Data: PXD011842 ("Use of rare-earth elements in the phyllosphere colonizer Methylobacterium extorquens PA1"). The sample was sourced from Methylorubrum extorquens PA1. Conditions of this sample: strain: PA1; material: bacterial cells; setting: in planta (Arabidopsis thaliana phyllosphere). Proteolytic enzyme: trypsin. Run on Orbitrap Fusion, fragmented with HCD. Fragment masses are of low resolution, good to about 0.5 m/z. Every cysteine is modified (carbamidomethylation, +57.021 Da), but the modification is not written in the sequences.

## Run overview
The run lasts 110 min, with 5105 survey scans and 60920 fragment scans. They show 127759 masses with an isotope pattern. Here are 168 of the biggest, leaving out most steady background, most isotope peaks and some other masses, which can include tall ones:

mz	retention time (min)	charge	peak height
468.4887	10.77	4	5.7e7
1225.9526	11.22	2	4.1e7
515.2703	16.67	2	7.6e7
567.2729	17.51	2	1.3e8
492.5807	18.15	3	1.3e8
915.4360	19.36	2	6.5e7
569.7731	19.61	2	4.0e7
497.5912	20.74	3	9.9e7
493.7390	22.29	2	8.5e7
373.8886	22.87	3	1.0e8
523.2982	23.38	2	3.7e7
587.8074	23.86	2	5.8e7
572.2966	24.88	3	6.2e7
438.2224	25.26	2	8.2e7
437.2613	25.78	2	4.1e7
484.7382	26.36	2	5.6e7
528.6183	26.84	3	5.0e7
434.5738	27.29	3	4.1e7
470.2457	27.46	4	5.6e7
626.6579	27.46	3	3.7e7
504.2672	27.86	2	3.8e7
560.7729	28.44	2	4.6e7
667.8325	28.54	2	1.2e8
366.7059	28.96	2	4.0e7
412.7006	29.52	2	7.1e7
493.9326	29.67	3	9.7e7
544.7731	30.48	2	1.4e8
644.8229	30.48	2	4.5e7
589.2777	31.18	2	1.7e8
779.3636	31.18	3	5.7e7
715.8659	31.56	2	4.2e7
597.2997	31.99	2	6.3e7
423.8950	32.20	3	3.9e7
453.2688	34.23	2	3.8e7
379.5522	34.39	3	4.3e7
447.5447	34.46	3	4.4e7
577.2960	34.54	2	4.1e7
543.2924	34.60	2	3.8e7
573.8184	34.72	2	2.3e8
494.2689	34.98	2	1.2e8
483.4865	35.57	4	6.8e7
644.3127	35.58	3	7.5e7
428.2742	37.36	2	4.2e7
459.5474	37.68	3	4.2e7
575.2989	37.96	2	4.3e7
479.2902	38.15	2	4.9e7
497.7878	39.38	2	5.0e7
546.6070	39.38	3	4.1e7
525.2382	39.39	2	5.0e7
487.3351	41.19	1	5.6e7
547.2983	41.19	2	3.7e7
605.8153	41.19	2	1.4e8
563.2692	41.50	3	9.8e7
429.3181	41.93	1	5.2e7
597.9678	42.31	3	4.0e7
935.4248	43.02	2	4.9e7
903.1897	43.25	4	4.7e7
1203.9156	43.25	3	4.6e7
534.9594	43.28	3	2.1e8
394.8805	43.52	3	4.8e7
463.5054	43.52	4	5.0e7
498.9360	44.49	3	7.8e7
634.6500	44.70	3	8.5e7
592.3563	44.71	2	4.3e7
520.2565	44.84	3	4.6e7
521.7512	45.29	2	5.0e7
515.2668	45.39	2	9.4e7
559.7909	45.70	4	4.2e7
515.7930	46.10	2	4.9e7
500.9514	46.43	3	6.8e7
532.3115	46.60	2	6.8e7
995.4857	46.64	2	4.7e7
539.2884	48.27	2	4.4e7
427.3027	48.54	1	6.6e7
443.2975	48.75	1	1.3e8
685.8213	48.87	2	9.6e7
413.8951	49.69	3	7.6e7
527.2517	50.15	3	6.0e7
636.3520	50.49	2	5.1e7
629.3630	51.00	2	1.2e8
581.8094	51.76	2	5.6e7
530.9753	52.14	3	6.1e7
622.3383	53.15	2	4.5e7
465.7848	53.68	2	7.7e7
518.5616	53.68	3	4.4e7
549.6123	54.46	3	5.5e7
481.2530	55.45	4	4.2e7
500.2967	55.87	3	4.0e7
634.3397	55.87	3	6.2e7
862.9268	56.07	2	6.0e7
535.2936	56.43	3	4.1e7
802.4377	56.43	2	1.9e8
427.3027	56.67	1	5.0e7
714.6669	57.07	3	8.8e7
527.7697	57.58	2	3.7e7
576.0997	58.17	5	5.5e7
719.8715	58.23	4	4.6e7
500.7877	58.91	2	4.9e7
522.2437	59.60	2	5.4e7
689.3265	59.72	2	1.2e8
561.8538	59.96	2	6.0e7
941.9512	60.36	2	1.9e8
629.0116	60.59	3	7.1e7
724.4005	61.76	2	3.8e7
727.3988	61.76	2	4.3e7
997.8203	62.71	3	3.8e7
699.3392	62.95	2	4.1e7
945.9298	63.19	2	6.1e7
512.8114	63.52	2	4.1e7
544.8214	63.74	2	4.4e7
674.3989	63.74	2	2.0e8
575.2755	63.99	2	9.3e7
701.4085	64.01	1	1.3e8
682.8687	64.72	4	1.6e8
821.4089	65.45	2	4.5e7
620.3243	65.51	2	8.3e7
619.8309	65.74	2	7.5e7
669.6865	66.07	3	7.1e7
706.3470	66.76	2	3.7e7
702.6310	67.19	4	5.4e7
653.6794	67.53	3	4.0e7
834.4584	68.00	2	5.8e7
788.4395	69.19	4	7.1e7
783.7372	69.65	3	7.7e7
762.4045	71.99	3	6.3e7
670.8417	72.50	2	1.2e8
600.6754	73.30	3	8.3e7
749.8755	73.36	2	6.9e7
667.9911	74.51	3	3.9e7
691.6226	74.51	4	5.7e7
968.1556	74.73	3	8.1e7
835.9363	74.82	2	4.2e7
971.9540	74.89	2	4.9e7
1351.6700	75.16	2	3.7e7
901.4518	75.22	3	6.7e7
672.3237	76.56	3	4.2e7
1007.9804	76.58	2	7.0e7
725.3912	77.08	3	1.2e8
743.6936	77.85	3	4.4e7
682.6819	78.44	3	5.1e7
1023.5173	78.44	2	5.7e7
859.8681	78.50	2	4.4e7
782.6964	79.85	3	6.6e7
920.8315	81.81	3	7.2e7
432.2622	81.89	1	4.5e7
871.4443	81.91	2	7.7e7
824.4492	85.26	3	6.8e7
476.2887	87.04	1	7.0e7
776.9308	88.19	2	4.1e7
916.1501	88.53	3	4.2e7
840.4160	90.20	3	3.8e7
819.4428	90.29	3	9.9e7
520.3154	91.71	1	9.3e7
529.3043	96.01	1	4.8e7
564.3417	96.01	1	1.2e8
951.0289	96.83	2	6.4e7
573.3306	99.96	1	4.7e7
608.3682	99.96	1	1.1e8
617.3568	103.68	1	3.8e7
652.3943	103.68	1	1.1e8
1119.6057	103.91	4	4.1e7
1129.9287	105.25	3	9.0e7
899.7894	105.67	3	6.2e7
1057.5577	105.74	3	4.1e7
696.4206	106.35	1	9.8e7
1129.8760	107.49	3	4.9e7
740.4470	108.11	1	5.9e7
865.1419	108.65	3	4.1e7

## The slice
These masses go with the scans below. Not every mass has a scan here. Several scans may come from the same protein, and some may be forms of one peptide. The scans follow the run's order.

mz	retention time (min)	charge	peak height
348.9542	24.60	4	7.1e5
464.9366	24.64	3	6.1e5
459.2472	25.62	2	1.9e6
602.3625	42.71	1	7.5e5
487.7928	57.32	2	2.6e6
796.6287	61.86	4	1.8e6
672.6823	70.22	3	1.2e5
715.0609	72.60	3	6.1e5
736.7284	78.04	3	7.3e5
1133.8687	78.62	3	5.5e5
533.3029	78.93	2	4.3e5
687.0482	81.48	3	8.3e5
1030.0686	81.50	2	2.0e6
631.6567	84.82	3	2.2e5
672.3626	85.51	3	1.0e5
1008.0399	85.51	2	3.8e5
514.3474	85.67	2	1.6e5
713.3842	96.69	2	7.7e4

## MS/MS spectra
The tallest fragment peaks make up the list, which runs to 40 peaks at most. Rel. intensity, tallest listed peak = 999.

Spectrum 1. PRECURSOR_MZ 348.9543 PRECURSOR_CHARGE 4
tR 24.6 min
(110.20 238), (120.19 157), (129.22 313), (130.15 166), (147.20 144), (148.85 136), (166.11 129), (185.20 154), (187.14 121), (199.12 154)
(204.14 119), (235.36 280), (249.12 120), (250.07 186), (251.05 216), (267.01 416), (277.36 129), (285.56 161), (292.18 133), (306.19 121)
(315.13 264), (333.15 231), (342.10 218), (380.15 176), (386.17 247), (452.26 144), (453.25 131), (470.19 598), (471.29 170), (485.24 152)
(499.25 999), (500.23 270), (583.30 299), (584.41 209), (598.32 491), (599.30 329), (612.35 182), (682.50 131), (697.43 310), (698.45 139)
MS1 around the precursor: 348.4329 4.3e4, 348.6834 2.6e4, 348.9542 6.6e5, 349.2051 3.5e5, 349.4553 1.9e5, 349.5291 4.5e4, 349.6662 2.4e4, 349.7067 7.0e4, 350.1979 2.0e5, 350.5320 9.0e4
Candidate: LLRNDVVIHEGK
Chance of being right: 99%
Alternative assignments: none close
Assignments:
imm. H: 110.20
y1-H2O: 129.22
y1: 147.20
y2-NH3: 187.14
a2: 199.12
y2: 204.14
b4^2: 249.12
y5^2: 292.18
y3-H2O: 315.13
y3: 333.15
y6^2: 342.10
y4-H2O: 452.26
y4: 470.19
y4 isotope: 471.29
y5: 583.30
b5: 612.35
y6: 682.50

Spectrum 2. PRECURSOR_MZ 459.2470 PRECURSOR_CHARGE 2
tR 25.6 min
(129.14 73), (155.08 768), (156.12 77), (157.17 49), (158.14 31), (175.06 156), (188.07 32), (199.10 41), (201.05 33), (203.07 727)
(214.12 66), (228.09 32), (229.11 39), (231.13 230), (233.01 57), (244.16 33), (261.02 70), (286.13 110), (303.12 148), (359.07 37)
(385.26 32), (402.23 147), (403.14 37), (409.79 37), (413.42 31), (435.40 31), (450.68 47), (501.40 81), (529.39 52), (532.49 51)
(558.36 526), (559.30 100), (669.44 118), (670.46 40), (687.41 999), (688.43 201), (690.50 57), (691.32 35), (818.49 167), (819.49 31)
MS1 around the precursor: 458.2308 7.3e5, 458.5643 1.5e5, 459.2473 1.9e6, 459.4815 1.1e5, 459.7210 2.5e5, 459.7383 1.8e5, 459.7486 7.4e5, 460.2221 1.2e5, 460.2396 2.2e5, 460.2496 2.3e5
Candidate: VMEGVVQR
Chance of being right: 99%
Alternative assignments: none close
Assignments:
y1: 175.06
a2: 203.07
b2-NH3: 214.12
b2: 231.13
y2-NH3: 286.13
y2: 303.12
y3-NH3: 385.26
y3: 402.23
y3 isotope: 403.14
y7^2: 409.79
y4: 501.40
y5: 558.36
y5 isotope: 559.30
y6-H2O: 669.44
y6: 687.41
y6 isotope: 688.43
y7: 818.49
y7 isotope: 819.49

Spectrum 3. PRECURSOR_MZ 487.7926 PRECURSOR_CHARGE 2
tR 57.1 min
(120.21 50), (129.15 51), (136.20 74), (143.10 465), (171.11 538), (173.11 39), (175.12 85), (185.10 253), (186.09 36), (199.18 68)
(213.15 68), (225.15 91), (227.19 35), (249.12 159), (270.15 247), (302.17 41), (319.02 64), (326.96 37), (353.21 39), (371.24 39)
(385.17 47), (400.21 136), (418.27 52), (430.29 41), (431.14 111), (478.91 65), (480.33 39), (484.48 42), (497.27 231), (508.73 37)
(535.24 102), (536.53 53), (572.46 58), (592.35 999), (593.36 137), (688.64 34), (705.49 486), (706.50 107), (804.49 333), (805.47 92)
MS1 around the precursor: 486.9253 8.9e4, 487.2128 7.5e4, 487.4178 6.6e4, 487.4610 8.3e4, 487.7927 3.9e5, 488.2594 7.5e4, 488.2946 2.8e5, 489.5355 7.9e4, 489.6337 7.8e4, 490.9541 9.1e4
Candidate: AVVIGFNVR
Chance of being right: 99%
Alternative assignments: none close
Assignments:
imm. F: 120.21
a2: 143.10
b2: 171.11
y1: 175.12
b3: 270.15
y6^2: 353.21
y3-NH3: 371.24
prec-H2O^2: 478.91
y4: 535.24
y5: 592.35
y5 isotope: 593.36
y6: 705.49
y6 isotope: 706.50
y7: 804.49
y7 isotope: 805.47

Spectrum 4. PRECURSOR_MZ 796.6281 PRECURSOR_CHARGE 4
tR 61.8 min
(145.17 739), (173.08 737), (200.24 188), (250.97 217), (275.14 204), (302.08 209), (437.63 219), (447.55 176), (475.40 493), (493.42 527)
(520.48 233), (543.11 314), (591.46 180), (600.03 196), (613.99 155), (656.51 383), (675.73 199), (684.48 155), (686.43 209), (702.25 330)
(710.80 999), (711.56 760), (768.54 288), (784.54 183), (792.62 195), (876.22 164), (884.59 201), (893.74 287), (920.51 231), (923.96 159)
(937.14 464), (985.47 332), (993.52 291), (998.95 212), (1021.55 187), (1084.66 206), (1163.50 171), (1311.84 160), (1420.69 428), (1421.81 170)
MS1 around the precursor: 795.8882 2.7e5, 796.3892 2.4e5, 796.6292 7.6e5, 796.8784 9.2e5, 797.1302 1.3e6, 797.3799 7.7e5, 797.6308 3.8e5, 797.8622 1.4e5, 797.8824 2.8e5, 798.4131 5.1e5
Candidate: none found

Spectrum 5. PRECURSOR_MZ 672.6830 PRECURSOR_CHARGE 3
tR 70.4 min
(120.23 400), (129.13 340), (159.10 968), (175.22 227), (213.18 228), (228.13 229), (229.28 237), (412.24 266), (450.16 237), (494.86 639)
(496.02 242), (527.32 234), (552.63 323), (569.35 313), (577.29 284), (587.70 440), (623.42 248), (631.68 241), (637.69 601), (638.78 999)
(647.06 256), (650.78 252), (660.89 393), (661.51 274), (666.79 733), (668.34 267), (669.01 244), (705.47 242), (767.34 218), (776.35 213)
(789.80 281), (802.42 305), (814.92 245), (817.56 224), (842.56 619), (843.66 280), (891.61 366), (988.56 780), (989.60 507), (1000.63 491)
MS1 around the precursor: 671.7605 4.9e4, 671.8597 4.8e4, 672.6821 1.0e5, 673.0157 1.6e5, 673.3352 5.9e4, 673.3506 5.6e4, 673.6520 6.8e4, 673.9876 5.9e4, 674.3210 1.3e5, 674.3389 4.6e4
Candidate: RAPSILFGWPDAQAETTR
Chance of being right: 99%
Alternative assignments: none close
Assignments:
imm. F: 120.23
a1: 129.13
imm. W: 159.10
y1: 175.22
b2: 228.13
b4: 412.24
y9^2: 494.86
y5: 577.29
y10^2: 587.70
prec-H2O^3: 666.79
y6: 705.47
y7: 776.35
b8: 842.56
b8 isotope: 843.66
y8: 891.61
y9: 988.56
y9 isotope: 989.60

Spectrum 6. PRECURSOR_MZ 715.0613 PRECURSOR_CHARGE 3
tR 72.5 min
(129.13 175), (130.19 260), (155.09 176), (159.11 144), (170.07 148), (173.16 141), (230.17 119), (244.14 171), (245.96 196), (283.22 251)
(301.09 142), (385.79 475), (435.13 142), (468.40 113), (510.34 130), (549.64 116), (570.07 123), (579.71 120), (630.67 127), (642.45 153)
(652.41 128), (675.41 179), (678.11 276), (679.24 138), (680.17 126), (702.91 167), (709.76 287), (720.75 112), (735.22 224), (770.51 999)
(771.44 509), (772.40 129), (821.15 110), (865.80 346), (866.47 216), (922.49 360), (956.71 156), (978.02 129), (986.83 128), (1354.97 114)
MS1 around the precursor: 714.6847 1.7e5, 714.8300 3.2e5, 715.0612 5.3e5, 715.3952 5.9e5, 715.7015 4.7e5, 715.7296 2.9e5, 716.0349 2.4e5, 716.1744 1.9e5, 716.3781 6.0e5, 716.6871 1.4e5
Candidate: ATQINFNPTWTVPASIVRK
Chance of being right: 90%
Alternative assignments: none close
Assignments:
y1-H2O: 129.13
y1-NH3: 130.19
b2-H2O: 155.09
imm. W: 159.11
b2: 173.16
b3-H2O: 283.22
b3: 301.09
y7^2: 385.79
b5-H2O: 510.34
y10-H2O^2: 570.07
b6: 675.41
y12^2: 678.11
y13^2: 735.22
y7: 770.51
y15^2: 865.80
y16^2: 922.49
y12: 1354.97

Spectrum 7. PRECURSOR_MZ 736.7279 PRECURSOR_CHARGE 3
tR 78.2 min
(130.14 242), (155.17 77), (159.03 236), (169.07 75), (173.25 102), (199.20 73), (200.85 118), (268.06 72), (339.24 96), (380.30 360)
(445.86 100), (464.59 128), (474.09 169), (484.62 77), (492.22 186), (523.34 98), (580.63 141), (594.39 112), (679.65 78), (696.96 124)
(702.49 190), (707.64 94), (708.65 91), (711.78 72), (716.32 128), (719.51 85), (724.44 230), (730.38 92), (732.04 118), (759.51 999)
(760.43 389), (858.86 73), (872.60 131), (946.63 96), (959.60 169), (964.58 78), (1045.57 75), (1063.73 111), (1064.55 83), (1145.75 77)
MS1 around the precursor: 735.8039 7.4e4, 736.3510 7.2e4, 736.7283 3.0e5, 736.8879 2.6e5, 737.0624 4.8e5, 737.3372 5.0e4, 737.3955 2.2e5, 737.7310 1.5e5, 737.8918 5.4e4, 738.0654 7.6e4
Candidate: LSHLEPVSTVWSLPGISTER
Chance of being right: 90%
Alternative assignments: none close
Assignments:
imm. W: 159.03
a2: 173.25
b6^2: 339.24
y7^2: 380.30
y4: 492.22
b10-H2O^2: 523.34
b5: 580.63
y7: 759.51
y7 isotope: 760.43
y8: 872.60
b9-H2O: 946.63
y9: 959.60
b9: 964.58
b10-H2O: 1045.57
b10: 1063.73
b10 isotope: 1064.55
y10: 1145.75

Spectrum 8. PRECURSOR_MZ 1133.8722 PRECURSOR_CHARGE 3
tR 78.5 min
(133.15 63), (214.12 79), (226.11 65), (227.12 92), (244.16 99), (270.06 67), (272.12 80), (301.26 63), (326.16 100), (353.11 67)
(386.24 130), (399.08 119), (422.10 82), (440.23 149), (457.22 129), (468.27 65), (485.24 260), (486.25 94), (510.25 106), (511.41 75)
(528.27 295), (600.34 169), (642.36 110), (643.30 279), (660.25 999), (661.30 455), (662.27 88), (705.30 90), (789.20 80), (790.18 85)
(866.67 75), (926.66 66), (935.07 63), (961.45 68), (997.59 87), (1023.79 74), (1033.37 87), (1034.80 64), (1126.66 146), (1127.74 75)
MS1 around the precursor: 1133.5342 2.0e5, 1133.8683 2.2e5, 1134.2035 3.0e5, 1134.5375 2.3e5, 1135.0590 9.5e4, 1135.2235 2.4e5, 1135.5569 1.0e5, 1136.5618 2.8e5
Candidate: DGVNVPSTIEAPTPVASAASTRPEVYEPGDEEN picked at isotope +1
Chance of being right: 60%
Alternative assignments: something else (prob. 40%)
Assignments:
y1: 133.15
a3: 244.16
b3: 272.12
b4: 386.24
a5: 457.22
b5-NH3: 468.27
b5: 485.24
b5 isotope: 486.25
y6-NH3: 643.30
y6: 660.25
y6 isotope: 661.30
y7: 789.20
y18^2: 961.45
y9-H2O: 1033.37

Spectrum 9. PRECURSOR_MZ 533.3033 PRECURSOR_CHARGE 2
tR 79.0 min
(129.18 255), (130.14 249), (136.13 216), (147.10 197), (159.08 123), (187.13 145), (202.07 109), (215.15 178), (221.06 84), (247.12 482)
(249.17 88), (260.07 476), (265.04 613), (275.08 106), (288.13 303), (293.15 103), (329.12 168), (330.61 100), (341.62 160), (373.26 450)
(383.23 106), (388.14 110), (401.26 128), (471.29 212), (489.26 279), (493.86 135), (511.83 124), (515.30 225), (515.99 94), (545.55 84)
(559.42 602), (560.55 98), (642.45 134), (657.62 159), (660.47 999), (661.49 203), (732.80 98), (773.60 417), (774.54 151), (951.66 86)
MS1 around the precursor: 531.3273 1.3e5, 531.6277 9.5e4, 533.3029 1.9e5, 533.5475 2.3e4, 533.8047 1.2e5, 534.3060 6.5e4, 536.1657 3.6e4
Candidate: EYITWLLK
Chance of being right: 99%
Alternative assignments: none close
Assignments:
y1-H2O: 129.18
imm. Y: 136.13
y1: 147.10
imm. W: 159.08
y2: 260.07
a2: 265.04
b2-H2O: 275.08
b2: 293.15
y3: 373.26
b3-H2O: 388.14
b4-H2O: 489.26
y4: 559.42
y4 isotope: 560.55
y5-H2O: 642.45
y5: 660.47
y5 isotope: 661.49
y6: 773.60
y6 isotope: 774.54

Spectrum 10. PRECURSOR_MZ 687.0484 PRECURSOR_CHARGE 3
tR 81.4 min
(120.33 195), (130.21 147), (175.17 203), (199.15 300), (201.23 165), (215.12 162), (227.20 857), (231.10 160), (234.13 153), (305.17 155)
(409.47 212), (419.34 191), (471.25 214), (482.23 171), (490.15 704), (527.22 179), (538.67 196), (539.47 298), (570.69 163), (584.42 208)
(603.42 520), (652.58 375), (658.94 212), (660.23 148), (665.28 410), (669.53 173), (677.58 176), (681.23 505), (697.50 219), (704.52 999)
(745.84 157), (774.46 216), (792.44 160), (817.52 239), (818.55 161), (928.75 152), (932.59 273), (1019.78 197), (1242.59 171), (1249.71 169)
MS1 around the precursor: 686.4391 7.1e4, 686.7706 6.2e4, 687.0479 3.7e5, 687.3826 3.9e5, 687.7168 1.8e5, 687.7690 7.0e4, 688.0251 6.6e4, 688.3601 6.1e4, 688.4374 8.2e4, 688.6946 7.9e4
Candidate: ILLSGVGGITESDITLANASK
Chance of being right: 99%
Alternative assignments: none close
Assignments:
y1-NH3: 130.21
a2: 199.15
b2: 227.20
y2: 234.13
y3: 305.17
y4: 419.34
y5: 490.15
y6: 603.42
a8 or b14-H2O^2: 669.53
prec-H2O^3: 681.23
b8: 697.50
y7: 704.52
y8: 817.52
y8 isotope: 818.55
y9: 932.59
b13: 1242.59
y12: 1249.71

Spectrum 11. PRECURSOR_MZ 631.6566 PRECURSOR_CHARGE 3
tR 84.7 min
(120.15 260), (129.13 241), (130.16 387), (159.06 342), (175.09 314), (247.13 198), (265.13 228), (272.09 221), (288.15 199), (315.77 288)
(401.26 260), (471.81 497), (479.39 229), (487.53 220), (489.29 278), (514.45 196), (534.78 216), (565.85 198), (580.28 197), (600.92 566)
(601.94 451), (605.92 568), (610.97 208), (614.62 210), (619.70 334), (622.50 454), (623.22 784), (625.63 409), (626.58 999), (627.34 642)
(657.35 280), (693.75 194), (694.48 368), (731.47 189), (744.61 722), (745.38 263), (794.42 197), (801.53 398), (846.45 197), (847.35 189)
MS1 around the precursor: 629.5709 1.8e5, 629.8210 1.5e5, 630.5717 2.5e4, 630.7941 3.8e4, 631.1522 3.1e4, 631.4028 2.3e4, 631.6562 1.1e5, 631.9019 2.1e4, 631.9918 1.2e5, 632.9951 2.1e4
Candidate: EYITWLLKDTPGWDR
Chance of being right: 99%
Alternative assignments: none close
Assignments:
imm. W: 159.06
y1: 175.09
a2: 265.13
y2-H2O: 272.09
y5^2: 315.77
y10^3: 401.26
b4-H2O: 489.29
y10^2: 600.92
prec-H2O^3: 625.63
y11^2: 693.75
y6: 731.47
y12^2: 744.61
y7: 846.45

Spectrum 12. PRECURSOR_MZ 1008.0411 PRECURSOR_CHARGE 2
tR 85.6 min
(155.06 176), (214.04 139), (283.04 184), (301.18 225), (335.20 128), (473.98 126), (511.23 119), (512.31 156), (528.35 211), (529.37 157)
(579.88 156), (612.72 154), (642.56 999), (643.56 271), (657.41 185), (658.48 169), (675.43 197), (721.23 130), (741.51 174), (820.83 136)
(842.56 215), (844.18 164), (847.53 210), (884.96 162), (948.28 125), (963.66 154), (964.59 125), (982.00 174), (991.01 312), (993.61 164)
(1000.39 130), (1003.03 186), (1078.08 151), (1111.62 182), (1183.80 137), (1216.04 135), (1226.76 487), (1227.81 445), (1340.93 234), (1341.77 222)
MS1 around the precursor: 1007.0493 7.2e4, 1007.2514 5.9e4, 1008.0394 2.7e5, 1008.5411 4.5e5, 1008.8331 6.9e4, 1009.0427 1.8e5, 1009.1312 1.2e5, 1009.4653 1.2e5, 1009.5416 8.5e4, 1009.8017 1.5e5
Against scan 6, this peptide measures about 128.09 Da lighter. Shared peaks include that scan's b3 and b6. Shifted by that mass: scan 6's y7 to 642.56 (y6 here), y12 to 1226.76 (y11 here).
Candidate: ATQINFNPTWTVPASIVR
Chance of being right: 90%
Alternative assignments: none close
Assignments:
b2-H2O: 155.06
b3: 301.18
b5-NH3: 511.23
b5: 528.35
y6: 642.56
y6 isotope: 643.56
b6-H2O: 657.41
b6: 675.43
y7: 741.51
y8: 842.56
y17-H2O^2: 963.66
y10-H2O: 1111.62
y11: 1226.76
y11 isotope: 1227.81
y12: 1340.93
y12 isotope: 1341.77

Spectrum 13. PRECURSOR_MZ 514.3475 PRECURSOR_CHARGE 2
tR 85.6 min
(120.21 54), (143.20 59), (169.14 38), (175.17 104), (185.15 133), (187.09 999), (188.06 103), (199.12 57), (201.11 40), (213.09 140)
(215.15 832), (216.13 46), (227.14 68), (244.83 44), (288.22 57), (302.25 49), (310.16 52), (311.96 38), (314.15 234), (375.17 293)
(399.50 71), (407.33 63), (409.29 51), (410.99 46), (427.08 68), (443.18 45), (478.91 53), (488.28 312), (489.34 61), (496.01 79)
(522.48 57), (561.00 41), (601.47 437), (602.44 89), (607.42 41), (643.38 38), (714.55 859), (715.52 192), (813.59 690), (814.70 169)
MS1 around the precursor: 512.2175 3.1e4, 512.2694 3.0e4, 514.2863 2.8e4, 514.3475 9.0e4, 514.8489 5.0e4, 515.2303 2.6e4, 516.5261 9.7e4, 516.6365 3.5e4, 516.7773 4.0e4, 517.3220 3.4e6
Candidate: TLVLLLSLR
Chance of being right: 99%
Alternative assignments: none close
Assignments:
y1: 175.17
a2: 187.09
b2: 215.15
y4^2: 244.83
y2: 288.22
b3: 314.15
y3: 375.17
y7^2: 407.33
b4-H2O: 409.29
y4: 488.28
y4 isotope: 489.34
b5-H2O: 522.48
y5: 601.47
y5 isotope: 602.44
y6: 714.55
y6 isotope: 715.52
y7: 813.59
y7 isotope: 814.70

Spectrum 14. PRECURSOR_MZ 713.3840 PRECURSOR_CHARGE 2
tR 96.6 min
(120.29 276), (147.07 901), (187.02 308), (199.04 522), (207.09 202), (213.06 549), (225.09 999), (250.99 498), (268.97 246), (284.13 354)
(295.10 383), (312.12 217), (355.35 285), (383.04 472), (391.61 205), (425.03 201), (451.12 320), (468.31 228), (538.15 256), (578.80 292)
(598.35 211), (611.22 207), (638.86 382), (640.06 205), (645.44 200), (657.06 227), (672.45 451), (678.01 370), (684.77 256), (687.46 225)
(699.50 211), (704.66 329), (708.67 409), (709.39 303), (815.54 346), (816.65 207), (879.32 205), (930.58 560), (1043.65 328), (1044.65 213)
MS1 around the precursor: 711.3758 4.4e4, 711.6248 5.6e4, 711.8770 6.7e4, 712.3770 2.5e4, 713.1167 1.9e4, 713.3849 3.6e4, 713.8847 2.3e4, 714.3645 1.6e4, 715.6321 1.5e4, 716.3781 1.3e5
Candidate: APDVLDGIEEVLR
Chance of being right: 99%
Alternative assignments: none close
Assignments:
b3: 284.13
a4: 355.35
a5: 468.31
b6: 611.22
y5: 645.44
y12^2: 678.01
prec-H2O^2: 704.66
y7: 815.54
y7 isotope: 816.65
y8: 930.58
y9: 1043.65
y9 isotope: 1044.65

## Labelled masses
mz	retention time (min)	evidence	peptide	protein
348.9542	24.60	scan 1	LLRNDVVIHEGK	infB
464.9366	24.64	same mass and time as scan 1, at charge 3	LLRNDVVIHEGK	infB
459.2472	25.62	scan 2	VMEGVVQR	infB
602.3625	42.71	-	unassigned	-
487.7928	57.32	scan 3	AVVIGFNVR	infB
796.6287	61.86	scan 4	unassigned	-
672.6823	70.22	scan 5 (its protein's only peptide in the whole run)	RAPSILFGWPDAQAETTR	Cytochrome ubiquinol oxidase subunit I (A0AAX3WBQ8) (rests on one peptide)
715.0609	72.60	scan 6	ATQINFNPTWTVPASIVRK	L,D-transpeptidase family protein (A0A1P8QIM4)
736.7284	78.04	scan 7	LSHLEPVSTVWSLPGISTER	GDP-mannose pyrophosphatase (A0A1S1P303)
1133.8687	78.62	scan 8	DGVNVPSTIEAPTPVASAASTRPEVYEPGDEEN picked at isotope +1 (uncertain)	L,D-transpeptidase family protein (A0A1P8QIM4), if the peptide is right
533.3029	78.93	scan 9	EYITWLLK	L,D-transpeptidase family protein (A0A1P8QIM4)
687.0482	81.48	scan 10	ILLSGVGGITESDITLANASK	infB
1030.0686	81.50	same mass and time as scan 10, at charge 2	ILLSGVGGITESDITLANASK	infB
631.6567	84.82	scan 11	EYITWLLKDTPGWDR	L,D-transpeptidase family protein (A0A1P8QIM4)
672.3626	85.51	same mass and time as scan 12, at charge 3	ATQINFNPTWTVPASIVR	L,D-transpeptidase family protein (A0A1P8QIM4)
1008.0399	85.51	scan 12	ATQINFNPTWTVPASIVR	L,D-transpeptidase family protein (A0A1P8QIM4)
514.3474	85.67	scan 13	TLVLLLSLR	GDP-mannose pyrophosphatase (A0A1S1P303)
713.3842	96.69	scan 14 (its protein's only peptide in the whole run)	APDVLDGIEEVLR	histidine kinase (A0A1S1P422) (rests on one peptide)

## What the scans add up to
- Scans 1, 2, 3 and 10: 4 peptides of Translation initiation factor IF-2 (infB, A0A2N9AQR3, Methylorubrum extorquens). These scans cover residues 820-849, 917-924 and 930-941 of its 989 residues.
- Scans 6, 9, 11 and 12: 4 peptides of L,D-transpeptidase family protein (KEC54_08040, A0A1P8QIM4, Methylorubrum extorquens). These scans cover residues 224-242 and 340-354 of its 434 residues. Scan 8 may belong here too.
- Scans 7 and 13: 2 peptides of GDP-mannose pyrophosphatase (BK022_18115, A0A1S1P303, Methylorubrum extorquens). These scans cover residues 102-121 and 172-180 of its 188 residues.